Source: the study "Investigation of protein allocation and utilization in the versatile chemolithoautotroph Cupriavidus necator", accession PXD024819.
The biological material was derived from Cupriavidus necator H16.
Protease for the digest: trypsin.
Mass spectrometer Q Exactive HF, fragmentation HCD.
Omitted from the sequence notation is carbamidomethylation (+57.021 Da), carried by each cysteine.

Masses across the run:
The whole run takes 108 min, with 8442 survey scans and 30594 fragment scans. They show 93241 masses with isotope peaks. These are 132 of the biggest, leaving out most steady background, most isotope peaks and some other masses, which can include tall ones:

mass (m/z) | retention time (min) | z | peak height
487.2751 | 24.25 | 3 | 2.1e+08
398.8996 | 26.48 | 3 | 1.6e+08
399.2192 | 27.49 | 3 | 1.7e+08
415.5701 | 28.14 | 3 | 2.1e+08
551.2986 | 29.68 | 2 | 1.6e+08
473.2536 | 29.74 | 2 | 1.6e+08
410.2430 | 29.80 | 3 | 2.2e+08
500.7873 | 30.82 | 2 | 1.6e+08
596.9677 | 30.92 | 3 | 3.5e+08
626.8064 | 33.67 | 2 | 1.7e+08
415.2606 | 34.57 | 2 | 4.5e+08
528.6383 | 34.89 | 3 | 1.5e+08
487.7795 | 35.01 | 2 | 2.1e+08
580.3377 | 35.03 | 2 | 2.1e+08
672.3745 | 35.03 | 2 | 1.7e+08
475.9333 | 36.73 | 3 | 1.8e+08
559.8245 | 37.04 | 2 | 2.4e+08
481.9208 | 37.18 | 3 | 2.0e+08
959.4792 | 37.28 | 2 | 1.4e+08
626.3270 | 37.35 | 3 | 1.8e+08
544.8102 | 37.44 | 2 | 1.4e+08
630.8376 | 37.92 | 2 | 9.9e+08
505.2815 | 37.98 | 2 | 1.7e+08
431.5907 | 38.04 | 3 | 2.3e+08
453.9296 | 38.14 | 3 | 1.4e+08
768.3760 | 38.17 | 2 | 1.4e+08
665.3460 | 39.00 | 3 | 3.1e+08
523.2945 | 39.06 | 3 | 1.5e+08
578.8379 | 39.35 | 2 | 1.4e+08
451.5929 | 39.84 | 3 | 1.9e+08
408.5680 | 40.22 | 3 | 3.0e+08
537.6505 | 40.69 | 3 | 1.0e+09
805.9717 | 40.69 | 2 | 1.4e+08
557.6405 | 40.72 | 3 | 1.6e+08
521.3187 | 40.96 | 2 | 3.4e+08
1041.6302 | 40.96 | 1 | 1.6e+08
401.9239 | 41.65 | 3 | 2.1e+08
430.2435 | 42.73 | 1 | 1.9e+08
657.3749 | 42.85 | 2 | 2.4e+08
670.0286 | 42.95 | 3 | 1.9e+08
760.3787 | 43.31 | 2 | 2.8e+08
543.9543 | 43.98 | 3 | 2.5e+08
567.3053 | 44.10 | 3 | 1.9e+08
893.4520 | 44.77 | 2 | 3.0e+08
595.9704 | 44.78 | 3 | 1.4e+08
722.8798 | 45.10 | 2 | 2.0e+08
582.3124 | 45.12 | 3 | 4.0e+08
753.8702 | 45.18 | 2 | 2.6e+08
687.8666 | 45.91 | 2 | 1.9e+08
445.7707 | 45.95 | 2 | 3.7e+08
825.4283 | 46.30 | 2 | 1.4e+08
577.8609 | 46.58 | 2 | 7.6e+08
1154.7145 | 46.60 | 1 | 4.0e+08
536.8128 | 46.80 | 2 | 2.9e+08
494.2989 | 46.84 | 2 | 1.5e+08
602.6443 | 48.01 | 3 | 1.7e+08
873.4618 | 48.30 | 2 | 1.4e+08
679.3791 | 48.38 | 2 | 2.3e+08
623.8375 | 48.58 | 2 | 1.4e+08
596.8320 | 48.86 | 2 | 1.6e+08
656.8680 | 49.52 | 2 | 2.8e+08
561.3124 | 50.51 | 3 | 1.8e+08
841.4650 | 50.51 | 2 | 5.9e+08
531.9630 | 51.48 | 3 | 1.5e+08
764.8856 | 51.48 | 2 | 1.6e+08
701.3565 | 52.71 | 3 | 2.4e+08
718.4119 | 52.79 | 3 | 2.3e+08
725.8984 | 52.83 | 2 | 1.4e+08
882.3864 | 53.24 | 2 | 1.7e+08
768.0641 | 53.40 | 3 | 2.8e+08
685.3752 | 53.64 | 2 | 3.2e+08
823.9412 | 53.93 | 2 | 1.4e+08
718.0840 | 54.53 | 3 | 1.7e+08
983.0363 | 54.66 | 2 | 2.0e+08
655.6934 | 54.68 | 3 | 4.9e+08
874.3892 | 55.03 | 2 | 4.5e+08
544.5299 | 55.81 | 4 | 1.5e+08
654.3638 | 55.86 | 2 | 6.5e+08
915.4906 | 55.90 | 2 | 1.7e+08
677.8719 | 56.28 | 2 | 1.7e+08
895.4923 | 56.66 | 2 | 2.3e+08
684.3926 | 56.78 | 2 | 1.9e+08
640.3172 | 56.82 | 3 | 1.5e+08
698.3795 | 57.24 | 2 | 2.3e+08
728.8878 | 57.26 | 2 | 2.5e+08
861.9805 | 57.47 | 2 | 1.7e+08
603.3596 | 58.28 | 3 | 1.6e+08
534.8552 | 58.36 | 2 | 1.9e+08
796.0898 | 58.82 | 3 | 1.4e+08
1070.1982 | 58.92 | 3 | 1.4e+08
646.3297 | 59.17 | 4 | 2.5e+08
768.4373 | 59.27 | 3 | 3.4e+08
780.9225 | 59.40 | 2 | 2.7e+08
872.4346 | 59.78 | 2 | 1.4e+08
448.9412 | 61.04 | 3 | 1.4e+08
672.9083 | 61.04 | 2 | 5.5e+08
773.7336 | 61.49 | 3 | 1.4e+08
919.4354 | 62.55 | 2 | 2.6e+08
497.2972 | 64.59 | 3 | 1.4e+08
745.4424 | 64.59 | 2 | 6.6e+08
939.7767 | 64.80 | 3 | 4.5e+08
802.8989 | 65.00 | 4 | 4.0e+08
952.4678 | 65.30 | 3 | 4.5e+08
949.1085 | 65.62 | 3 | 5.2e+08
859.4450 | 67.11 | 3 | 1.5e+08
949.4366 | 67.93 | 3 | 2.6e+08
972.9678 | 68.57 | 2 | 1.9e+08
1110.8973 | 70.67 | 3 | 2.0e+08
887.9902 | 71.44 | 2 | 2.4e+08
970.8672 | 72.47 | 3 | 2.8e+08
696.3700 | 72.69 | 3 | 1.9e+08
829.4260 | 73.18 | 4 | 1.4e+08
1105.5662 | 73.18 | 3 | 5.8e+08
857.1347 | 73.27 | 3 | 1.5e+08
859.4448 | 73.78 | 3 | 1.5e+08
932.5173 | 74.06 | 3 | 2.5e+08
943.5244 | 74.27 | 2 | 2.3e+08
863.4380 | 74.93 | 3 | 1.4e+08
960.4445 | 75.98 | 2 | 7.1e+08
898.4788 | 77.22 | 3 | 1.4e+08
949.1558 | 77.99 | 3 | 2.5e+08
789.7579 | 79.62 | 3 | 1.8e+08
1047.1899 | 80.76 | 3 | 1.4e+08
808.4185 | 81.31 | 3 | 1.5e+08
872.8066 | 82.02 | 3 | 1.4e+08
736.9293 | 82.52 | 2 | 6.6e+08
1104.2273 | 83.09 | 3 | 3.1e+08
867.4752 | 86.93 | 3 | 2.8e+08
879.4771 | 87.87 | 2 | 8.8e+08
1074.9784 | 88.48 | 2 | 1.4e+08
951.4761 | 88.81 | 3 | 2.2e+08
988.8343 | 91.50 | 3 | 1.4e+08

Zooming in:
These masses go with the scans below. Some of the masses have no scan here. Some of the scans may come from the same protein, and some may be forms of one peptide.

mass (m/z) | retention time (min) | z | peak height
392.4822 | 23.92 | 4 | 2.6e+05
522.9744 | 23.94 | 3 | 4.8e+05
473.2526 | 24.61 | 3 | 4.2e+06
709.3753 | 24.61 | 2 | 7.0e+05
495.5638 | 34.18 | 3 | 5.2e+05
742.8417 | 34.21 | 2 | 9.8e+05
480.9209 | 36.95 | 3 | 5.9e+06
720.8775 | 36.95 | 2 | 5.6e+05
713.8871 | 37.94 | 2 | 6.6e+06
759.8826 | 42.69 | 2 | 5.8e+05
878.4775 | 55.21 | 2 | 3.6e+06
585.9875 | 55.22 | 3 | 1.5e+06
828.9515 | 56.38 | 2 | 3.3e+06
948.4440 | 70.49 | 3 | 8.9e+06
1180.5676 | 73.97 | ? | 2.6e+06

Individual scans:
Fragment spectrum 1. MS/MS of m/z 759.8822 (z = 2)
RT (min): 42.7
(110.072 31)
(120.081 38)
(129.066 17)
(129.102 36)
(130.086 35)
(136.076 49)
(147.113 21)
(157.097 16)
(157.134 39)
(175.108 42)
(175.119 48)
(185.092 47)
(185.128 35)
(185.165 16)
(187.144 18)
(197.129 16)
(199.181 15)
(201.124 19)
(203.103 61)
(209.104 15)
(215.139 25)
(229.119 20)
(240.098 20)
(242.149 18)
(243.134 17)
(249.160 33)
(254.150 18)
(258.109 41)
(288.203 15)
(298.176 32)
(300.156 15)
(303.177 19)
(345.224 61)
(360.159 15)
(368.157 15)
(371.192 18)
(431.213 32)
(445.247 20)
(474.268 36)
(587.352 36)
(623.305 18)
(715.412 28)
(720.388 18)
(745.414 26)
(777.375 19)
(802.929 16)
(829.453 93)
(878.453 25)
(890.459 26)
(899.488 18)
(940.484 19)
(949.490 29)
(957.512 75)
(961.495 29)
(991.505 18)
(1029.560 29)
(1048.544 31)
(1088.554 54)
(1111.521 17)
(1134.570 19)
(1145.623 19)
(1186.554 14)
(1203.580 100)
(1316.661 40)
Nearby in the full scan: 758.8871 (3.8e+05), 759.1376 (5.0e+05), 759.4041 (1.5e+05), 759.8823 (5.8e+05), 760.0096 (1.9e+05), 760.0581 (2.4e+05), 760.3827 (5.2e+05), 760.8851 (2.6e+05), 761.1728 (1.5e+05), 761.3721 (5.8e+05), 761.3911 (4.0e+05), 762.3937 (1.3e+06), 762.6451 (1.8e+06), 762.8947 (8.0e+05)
Candidates:
* TTLDMQNQLEGLR | 0.50
* TTIDMQNQLEGLR | 0.50
Mass alone cannot separate the I and L versions.
Annotation, assuming the first: a2 (175.11) | y1 (175.12) | b2-H2O (185.09) | internal TL-CO (187.14) | internal TL-H2O (197.13) | internal LD-CO (201.12) | b2 (203.10) | internal TL (215.14) | internal LD (229.12) | internal QL (242.15) | internal LE (243.13) | y2 (288.20) | b3-H2O (298.18) | internal LEG (300.16) | y3 (345.22) | internal LDM (360.16) | internal QLE (371.19) | b4 (431.21) | y4 (474.27) | y5 (587.35) | y6 (715.41) | y7 (829.45) | y8-NH3 (940.48) | y8 (957.51) | y9 (1088.55) | y10-NH3 (1186.55) | y10 (1203.58) | y11 (1316.66)
Apparently also in the isolation window: ILM(ox)ALALTQTNDAK/2 at m/z 759.91, with y1 (147.11) | b4 (445.25) | y7 (777.38) | y8 (890.46) | y9 (961.50) | y11 (1145.62)

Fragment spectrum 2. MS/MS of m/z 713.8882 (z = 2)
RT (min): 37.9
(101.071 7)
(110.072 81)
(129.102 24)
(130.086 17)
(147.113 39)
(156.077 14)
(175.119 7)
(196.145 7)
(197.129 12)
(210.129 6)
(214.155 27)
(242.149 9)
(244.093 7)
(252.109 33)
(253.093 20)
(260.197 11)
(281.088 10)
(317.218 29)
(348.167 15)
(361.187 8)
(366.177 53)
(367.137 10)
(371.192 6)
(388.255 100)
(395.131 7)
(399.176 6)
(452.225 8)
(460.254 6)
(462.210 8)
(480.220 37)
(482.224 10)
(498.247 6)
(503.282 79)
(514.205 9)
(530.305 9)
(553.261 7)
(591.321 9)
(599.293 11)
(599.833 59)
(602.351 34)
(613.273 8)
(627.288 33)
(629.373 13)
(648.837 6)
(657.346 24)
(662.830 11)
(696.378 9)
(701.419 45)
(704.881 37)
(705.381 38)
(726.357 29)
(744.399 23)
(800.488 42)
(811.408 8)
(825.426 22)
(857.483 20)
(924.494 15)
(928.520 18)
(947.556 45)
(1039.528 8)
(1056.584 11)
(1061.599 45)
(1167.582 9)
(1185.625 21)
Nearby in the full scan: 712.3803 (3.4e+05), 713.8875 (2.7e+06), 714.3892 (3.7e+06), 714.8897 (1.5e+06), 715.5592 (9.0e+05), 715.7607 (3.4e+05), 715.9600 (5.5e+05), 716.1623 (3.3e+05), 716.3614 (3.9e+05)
Candidates:
* QIEQALDVNIQR | 0.99
Annotation: a1 (101.07) | y1 (175.12) | a2 (214.16) | b2 (242.15) | b3 (371.19) | b4-NH3 (482.22) | y4 (530.31) | b5-NH3 (553.26) | y5 (629.37) | p-H2O 2+ (704.88) | p-H2O 2+ isotope (705.38) | y6 (744.40) | y7 (857.48) | y8 (928.52) | y9 (1056.58) | y10 (1185.63)

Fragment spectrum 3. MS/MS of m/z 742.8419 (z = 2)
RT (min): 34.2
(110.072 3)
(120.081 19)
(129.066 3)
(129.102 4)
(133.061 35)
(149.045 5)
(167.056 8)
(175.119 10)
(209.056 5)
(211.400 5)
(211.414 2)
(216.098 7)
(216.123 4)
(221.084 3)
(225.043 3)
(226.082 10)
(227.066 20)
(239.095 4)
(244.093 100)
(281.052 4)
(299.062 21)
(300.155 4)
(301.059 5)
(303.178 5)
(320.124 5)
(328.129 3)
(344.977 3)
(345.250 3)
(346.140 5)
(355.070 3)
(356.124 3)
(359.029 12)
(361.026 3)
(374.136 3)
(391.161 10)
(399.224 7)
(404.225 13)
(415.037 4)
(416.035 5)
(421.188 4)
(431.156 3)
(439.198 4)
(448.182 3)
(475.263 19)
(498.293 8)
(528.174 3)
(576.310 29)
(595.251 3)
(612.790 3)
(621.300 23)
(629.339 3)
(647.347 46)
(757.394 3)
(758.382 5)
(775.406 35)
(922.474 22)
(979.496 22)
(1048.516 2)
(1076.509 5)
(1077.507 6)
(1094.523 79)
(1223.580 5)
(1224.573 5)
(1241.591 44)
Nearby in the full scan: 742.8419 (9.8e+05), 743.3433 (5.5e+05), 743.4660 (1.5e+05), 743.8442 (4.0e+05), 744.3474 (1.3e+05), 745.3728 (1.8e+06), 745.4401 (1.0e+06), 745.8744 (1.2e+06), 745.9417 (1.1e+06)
Candidates:
* DQFN(deam)GFQATATQR | 0.99
Annotation: imm F (120.08) | y1 (175.12) | a2 (216.10) | b2-H2O (226.08) | b2-NH3 (227.07) | b2 (244.09) | y2 (303.18) | internal FN(deam)G (320.12) | b3-NH3 (374.14) | b3 (391.16) | y3 (404.23) | internal QFN(deam)G (448.18) | y4 (475.26) | y5 (576.31) | y11-NH3 2+ (612.79) | y11 2+ (621.30) | y6-H2O (629.34) | y6 (647.35) | y7-H2O (757.39) | y7-NH3 (758.38) | y7 (775.41) | y8 (922.47) | y9 (979.50) | y10-H2O (1076.51) | y10-H2O isotope (1077.51) | y10 (1094.52) | y11-H2O (1223.58) | y11-NH3 (1224.57) | y11 (1241.59)

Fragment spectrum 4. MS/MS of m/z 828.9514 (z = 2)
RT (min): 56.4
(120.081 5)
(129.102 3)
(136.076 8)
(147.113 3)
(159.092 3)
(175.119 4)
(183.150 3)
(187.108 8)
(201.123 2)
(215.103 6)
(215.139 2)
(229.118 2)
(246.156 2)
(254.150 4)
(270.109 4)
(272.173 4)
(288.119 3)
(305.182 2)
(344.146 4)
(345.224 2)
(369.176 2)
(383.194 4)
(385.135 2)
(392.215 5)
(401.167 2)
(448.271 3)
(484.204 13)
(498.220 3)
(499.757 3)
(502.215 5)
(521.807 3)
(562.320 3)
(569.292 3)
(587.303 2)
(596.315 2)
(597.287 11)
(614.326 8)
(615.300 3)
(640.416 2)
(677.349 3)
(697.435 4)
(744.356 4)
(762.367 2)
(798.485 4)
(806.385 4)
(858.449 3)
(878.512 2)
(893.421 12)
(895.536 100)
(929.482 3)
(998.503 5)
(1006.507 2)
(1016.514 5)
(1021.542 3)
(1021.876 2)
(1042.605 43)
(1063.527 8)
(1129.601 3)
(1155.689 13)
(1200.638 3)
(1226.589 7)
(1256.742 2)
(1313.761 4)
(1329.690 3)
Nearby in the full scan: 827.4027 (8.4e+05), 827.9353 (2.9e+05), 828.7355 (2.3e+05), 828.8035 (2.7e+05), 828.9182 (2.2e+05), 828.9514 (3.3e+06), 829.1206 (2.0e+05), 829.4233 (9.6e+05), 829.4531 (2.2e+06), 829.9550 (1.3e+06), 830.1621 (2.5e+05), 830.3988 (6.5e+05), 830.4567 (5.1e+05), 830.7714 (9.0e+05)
Candidates:
* DVEGTLFPTGPVVVAR | 0.99
Annotation: imm F (120.08) | y1 (175.12) | a2 (187.11) | internal VE-CO (201.12) | b2 (215.10) | internal TL (215.14) | internal VE (229.12) | y2 (246.16) | internal GPV (254.15) | internal EGT-H2O (270.11) | internal EGT (288.12) | b3 (344.15) | y3 (345.22) | b4 (401.17) | y9 2+ (448.27) | b5-H2O (484.20) | b5 (502.22) | y10 2+ (521.81) | a6 (587.30) | b6-H2O (597.29) | b6 (615.30) | y6 (640.42) | y7 (697.44) | b7-H2O (744.36) | b7 (762.37) | y8 (798.49) | y9-NH3 (878.51) | y9 (895.54) | y10 (1042.61) | y11 (1155.69) | y12 (1256.74) | y13 (1313.76)

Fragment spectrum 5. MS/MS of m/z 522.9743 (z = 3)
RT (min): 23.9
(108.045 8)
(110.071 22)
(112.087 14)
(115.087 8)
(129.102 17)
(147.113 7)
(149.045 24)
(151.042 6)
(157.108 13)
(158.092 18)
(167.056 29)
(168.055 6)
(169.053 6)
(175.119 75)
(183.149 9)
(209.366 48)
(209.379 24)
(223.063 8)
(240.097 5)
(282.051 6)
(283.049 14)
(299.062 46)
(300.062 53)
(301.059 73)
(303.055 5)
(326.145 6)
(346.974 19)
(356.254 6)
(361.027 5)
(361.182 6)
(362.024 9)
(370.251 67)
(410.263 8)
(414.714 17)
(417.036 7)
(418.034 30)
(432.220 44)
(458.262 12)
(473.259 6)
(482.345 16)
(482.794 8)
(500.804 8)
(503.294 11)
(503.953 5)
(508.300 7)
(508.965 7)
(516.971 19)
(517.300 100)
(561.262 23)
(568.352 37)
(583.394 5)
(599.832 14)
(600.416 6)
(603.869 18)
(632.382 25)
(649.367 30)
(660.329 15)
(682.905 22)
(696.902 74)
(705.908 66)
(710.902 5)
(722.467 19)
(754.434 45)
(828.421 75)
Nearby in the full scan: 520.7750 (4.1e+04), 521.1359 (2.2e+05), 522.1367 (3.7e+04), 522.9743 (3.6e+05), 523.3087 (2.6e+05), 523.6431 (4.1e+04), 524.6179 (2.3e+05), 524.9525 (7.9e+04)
Candidates:
* RIVLTRPAVEAGER | 0.99
Annotation: imm R-NH3 (112.09) | y1-H2O (157.11) | y1-NH3 (158.09) | y1 (175.12) | y3 (361.18) | b6 2+ (370.25) | b7-NH3 2+ (410.26) | y8 2+ (414.71) | y4 (432.22) | b4 (482.35) | p-H2O 3+ (516.97) | p-NH3 3+ (517.30) | y5 (561.26) | b10 2+ (568.35) | b5 (583.39) | y11 2+ (599.83) | b11 2+ (603.87) | b12 2+ (632.38) | y12 2+ (649.37) | y6 (660.33) | b13 2+ (696.90) | y13 2+ (705.91) | b6-NH3 (722.47) | y8 (828.42)

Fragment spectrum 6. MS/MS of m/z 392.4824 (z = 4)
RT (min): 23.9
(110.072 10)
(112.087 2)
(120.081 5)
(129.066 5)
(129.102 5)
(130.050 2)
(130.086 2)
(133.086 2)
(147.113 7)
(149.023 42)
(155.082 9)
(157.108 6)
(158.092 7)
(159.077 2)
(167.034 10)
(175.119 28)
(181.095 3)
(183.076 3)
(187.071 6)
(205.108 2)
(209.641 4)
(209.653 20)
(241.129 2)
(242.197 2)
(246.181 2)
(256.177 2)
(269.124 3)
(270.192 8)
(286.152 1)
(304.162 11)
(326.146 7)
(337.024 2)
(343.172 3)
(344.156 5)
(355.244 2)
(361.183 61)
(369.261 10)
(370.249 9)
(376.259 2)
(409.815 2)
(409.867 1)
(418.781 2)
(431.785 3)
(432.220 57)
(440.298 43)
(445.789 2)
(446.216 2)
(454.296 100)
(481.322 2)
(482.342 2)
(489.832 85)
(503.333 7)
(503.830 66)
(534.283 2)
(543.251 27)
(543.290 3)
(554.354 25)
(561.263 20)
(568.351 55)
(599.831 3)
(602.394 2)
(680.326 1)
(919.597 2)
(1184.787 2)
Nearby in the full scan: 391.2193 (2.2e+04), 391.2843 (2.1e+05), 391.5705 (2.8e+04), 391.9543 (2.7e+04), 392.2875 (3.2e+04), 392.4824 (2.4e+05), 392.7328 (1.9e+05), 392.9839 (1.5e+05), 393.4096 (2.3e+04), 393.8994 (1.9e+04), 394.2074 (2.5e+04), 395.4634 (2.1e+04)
Same neutral mass as scan 5, at another charge and at about the same time. The peaks in common include that scan's b4, b6 2+, b10 2+, y1, y3, y4, y5 and y11 2+.
Candidates:
* RIVLTRPAVEAGER | 0.99
Annotation: imm R-NH3 (112.09) | internal AG (129.07) | y1-H2O (157.11) | y1-NH3 (158.09) | internal GE-CO (159.08) | y1 (175.12) | y3 2+ (181.10) | internal GE (187.07) | a2 (242.20) | b2 (270.19) | y2-H2O (286.15) | y2 (304.16) | y3-H2O (343.17) | y3-NH3 (344.16) | y3 (361.18) | b3 (369.26) | b6 2+ (370.25) | b7 2+ (418.78) | y4 (432.22) | b8 2+ (454.30) | b4 (482.34) | b9 2+ (503.83) | y10-H2O 2+ (534.28) | y5-H2O (543.25) | y10 2+ (543.29) | y5 (561.26) | b10 2+ (568.35) | y11 2+ (599.83)

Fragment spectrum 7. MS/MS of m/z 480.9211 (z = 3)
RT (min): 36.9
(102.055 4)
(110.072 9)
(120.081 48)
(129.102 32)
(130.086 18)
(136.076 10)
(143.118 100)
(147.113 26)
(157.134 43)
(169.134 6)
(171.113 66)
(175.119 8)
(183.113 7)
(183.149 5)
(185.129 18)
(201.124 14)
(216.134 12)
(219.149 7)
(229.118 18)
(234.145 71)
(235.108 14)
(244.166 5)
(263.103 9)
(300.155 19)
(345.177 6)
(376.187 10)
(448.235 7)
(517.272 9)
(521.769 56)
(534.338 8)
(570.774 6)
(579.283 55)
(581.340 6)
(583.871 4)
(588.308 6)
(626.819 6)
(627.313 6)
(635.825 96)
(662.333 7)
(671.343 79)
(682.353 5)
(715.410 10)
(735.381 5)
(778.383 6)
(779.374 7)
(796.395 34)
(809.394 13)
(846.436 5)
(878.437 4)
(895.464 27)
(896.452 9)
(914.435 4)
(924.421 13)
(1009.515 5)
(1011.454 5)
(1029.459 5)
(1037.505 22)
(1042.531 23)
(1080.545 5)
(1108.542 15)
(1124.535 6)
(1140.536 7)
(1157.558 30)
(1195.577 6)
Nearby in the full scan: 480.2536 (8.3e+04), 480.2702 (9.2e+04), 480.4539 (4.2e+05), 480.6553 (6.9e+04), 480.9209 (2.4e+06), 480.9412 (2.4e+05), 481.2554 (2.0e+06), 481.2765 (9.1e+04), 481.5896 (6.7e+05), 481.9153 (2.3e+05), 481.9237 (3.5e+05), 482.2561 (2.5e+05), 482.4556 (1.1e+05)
Candidates:
* VALDFVNRYESK | 0.99
Annotation: imm E (102.06) | imm F (120.08) | y1-H2O (129.10) | y1-NH3 (130.09) | imm Y (136.08) | a2 (143.12) | y1 (147.11) | internal AL-CO (157.13) | b2 (171.11) | internal AL (185.13) | internal LD-CO (201.12) | y2-H2O (216.13) | internal LD (229.12) | y2 (234.15) | internal DF-CO (235.11) | internal DF (263.10) | internal ALD (300.16) | y3-H2O (345.18) | internal LDF (376.19) | y7 2+ (448.24) | y8 2+ (521.77) | y9-NH3 2+ (570.77) | y9 2+ (579.28) | y10-H2O 2+ (626.82) | y10-NH3 2+ (627.31) | y10 2+ (635.83) | y11-H2O 2+ (662.33) | y11 2+ (671.34) | y5 (682.35) | y6-H2O (778.38) | y6-NH3 (779.37) | y6 (796.40) | y7-NH3 (878.44) | y7 (895.46) | y8 (1042.53) | y9-NH3 (1140.54) | y9 (1157.56)

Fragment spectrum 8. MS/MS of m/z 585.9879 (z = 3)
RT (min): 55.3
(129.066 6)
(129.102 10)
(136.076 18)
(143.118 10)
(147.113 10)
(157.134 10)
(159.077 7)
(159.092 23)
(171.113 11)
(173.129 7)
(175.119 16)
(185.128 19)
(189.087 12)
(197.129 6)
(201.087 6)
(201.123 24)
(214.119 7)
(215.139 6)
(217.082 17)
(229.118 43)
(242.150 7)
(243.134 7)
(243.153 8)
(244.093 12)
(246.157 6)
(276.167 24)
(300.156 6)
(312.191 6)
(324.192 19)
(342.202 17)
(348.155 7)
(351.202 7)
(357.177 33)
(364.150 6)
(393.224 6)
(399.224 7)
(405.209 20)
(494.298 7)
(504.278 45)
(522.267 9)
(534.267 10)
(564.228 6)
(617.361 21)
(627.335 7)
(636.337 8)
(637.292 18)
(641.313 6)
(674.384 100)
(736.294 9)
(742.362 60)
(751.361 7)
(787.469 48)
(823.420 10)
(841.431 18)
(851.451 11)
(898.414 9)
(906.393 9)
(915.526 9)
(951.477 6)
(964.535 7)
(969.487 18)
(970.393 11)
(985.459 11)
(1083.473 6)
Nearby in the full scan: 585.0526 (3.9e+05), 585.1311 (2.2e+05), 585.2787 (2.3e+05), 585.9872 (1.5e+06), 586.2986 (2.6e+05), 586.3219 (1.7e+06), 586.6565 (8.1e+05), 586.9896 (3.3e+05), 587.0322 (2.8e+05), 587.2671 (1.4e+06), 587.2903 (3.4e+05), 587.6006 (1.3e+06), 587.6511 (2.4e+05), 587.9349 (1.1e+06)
Candidates:
* TPLSIDDVQLGLVETR | 0.98
Annotation: a2 (171.11) | internal LS-CO (173.13) | y1 (175.12) | internal LS (201.12) | internal ID (229.12) | internal QL (242.15) | y2 (276.17) | b3 (312.19) | internal LVE-H2O (324.19) | internal LVE (342.20) | b4 (399.22) | y3 (405.21) | b5-H2O (494.30) | y4 (504.28) | y5 (617.36) | b6 (627.34) | internal PLSIDD (641.31) | y6 (674.38) | b7 (742.36) | y7 (787.47) | b8-H2O (823.42) | b8 (841.43) | y8 (915.53) | b9-H2O (951.48) | b9 (969.49)

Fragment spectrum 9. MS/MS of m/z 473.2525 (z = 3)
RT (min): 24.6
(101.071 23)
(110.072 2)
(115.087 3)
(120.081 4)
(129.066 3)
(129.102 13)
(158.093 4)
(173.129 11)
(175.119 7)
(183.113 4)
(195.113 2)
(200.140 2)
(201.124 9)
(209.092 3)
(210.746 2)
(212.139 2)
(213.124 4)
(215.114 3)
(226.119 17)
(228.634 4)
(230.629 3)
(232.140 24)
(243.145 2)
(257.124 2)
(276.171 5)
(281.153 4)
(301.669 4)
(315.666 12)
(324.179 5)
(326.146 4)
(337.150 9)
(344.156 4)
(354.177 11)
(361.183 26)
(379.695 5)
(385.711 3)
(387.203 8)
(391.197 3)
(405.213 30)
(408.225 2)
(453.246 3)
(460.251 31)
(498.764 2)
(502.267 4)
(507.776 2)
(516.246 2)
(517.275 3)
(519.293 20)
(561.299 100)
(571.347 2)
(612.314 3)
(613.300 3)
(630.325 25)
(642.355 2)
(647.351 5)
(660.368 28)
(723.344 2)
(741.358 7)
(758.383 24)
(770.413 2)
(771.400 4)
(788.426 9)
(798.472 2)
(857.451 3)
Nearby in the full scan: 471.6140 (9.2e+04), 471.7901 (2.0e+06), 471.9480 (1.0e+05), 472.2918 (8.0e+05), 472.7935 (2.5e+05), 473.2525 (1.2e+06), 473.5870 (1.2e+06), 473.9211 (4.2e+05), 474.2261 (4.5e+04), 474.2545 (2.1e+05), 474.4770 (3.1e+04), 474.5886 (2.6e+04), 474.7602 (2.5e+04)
Candidates:
* KFEPQQVTVEGR | 0.99
Annotation: imm Q (101.07) | imm F (120.08) | y1-NH3 (158.09) | internal VT-CO (173.13) | y1 (175.12) | internal VT-H2O (183.11) | internal VT (201.12) | y2-NH3 (215.11) | internal PQ (226.12) | y4 2+ (230.63) | y2 (232.14) | internal QQ (257.12) | b2 (276.17) | y5 2+ (281.15) | b5 2+ (315.67) | y3-NH3 (344.16) | internal PQQ (354.18) | y3 (361.18) | b6 2+ (379.70) | y7-H2O 2+ (385.71) | b3-H2O (387.20) | b3 (405.21) | internal PQQV (453.25) | y4 (460.25) | y9-NH3 2+ (498.76) | b4 (502.27) | y5 (561.30) | b5-H2O (612.31) | b5-NH3 (613.30) | b5 (630.33) | y6-H2O (642.36) | y6 (660.37) | b6-NH3 (741.36) | b6 (758.38) | y7-H2O (770.41) | y7-NH3 (771.40) | y7 (788.43) | b7 (857.45)

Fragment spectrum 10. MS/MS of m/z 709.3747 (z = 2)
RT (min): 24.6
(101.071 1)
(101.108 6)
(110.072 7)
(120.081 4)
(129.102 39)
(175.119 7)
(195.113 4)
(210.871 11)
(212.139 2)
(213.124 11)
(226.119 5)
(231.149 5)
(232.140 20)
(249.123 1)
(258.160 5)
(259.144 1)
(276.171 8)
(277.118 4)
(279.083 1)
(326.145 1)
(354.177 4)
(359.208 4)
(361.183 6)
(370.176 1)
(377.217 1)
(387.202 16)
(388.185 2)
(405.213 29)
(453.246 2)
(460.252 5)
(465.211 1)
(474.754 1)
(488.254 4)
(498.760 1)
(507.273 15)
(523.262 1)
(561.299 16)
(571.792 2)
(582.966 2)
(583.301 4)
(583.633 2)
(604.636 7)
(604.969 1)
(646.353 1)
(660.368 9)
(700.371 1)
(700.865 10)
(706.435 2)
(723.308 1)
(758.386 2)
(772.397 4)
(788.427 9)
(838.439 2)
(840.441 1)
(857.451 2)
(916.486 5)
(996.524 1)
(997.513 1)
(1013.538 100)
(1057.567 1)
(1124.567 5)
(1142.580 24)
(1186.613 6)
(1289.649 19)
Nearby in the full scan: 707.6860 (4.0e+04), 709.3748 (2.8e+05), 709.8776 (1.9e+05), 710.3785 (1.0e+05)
Same neutral mass as scan 9, at another charge and at about the same time. The peaks in common include that scan's b7, y1, y2, y3, y4, y5, y6 and y7.
Candidates:
* KFEPQQVTVEGR | 0.99
Annotation: imm Q (101.07) | a1 (101.11) | imm F (120.08) | y1 (175.12) | internal PQ (226.12) | y2 (232.14) | internal FE-CO (249.12) | b2-H2O (258.16) | b2-NH3 (259.14) | b2 (276.17) | internal FE (277.12) | internal PQQ (354.18) | y3 (361.18) | a3 (377.22) | b3-H2O (387.20) | b3-NH3 (388.19) | b3 (405.21) | internal PQQV (453.25) | y4 (460.25) | y9-NH3 2+ (498.76) | y9 2+ (507.27) | y5 (561.30) | y10 2+ (571.79) | y6 (660.37) | p-H2O 2+ (700.37) | p-NH3 2+ (700.87) | b6 (758.39) | y7 (788.43) | b7 (857.45) | y8 (916.49) | y9 (1013.54) | b9 (1057.57) | y10-H2O (1124.57) | y10 (1142.58) | b10 (1186.61) | y11 (1289.65)

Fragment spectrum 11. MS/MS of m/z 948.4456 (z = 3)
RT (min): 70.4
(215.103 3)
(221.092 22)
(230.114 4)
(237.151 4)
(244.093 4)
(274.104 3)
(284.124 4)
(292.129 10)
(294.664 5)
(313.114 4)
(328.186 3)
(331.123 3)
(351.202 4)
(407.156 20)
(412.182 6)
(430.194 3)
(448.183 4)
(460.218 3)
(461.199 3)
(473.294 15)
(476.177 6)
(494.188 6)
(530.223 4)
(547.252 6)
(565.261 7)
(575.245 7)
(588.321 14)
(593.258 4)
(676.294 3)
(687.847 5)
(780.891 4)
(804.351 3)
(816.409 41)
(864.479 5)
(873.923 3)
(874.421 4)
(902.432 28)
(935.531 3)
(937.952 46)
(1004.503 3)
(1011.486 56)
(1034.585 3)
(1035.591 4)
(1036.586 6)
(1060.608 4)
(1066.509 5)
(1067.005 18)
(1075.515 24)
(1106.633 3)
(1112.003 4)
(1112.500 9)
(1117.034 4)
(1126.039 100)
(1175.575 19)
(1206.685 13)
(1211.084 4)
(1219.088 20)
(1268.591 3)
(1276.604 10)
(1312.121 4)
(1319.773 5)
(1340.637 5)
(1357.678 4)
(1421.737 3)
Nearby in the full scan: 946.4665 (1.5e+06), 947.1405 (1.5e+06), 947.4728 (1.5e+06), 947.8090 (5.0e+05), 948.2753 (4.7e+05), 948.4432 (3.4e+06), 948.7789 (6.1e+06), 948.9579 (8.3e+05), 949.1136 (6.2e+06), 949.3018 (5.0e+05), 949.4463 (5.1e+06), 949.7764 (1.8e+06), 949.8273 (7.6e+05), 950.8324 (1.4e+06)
Candidates:
* YGADSVTQFAGDAWGAWMLLDDAARR | 0.99
Annotation: b2 (221.09) | internal TQ (230.11) | y4 2+ (237.15) | internal GAD (244.09) | internal ADS (274.10) | b3 (292.13) | y5 2+ (294.66) | internal GADS (331.12) | b4 (407.16) | y4 (473.29) | b5-H2O (476.18) | b5 (494.19) | a6 (565.26) | b6-H2O (575.25) | y5 (588.32) | b6 (593.26) | b7-H2O (676.29) | y12 2+ (687.85) | y13 2+ (780.89) | b8-H2O (804.35) | y14 2+ (816.41) | y15 2+ (873.92) | y15 2+ isotope (874.42) | y16 2+ (902.43) | y17 2+ (937.95) | y18 2+ (1011.49) | y19-H2O 2+ (1066.51) | y19-NH3 2+ (1067.01) | y19 2+ (1075.52) | y20-H2O 2+ (1117.03) | y20 2+ (1126.04) | y21 2+ (1175.58) | y22 2+ (1219.09) | y23 2+ (1276.60) | y24 2+ (1312.12) | y25 2+ (1340.64) | y12-NH3 (1357.68)

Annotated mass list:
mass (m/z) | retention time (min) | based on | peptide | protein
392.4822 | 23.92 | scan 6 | RIVLTRPAVEAGER | phoH
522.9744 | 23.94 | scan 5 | RIVLTRPAVEAGER | phoH
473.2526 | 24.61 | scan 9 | KFEPQQVTVEGR | cpoB
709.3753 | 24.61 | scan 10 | KFEPQQVTVEGR | cpoB
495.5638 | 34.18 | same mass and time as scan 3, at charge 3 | DQFN(deam)GFQATATQR | cpoB
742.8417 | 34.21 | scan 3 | DQFN(deam)GFQATATQR | cpoB
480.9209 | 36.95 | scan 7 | VALDFVNRYESK | ABC transporter substrate-binding protein (Q0K7E2)
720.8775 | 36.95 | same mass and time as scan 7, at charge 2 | VALDFVNRYESK | ABC transporter substrate-binding protein (Q0K7E2)
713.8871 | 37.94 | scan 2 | QIEQALDVNIQR | phoH
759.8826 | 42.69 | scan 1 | TTLDMQNQLEGLR (I or L uncertain) | cpoB
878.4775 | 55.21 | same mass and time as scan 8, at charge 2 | TPLSIDDVQLGLVETR | phoH
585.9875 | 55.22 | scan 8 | TPLSIDDVQLGLVETR | phoH
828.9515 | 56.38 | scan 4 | DVEGTLFPTGPVVVAR | ABC transporter substrate-binding protein (Q0K7E2)
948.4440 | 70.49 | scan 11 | YGADSVTQFAGDAWGAWMLLDDAARR | ABC transporter substrate-binding protein (Q0K7E2)
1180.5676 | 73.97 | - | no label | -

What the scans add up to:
- Scans 1, 3, 9 and 10: 3 peptides of Cell division coordinator CpoB (cpoB, Q0K7W7). These scans cover residues 44-56, 63-75 and 112-123 of its 252 residues.
- Scans 2, 5, 6 and 8: 3 peptides of PhoH-like protein (phoH, Q0KE94). These scans cover residues 31-42, 70-85 and 169-182 of its 332 residues.
- Scans 4, 7 and 11: 3 peptides of ABC transporter substrate-binding protein (H16_A3003, Q0K7E2). These scans cover residues 260-275 and 286-323 of its 388 residues.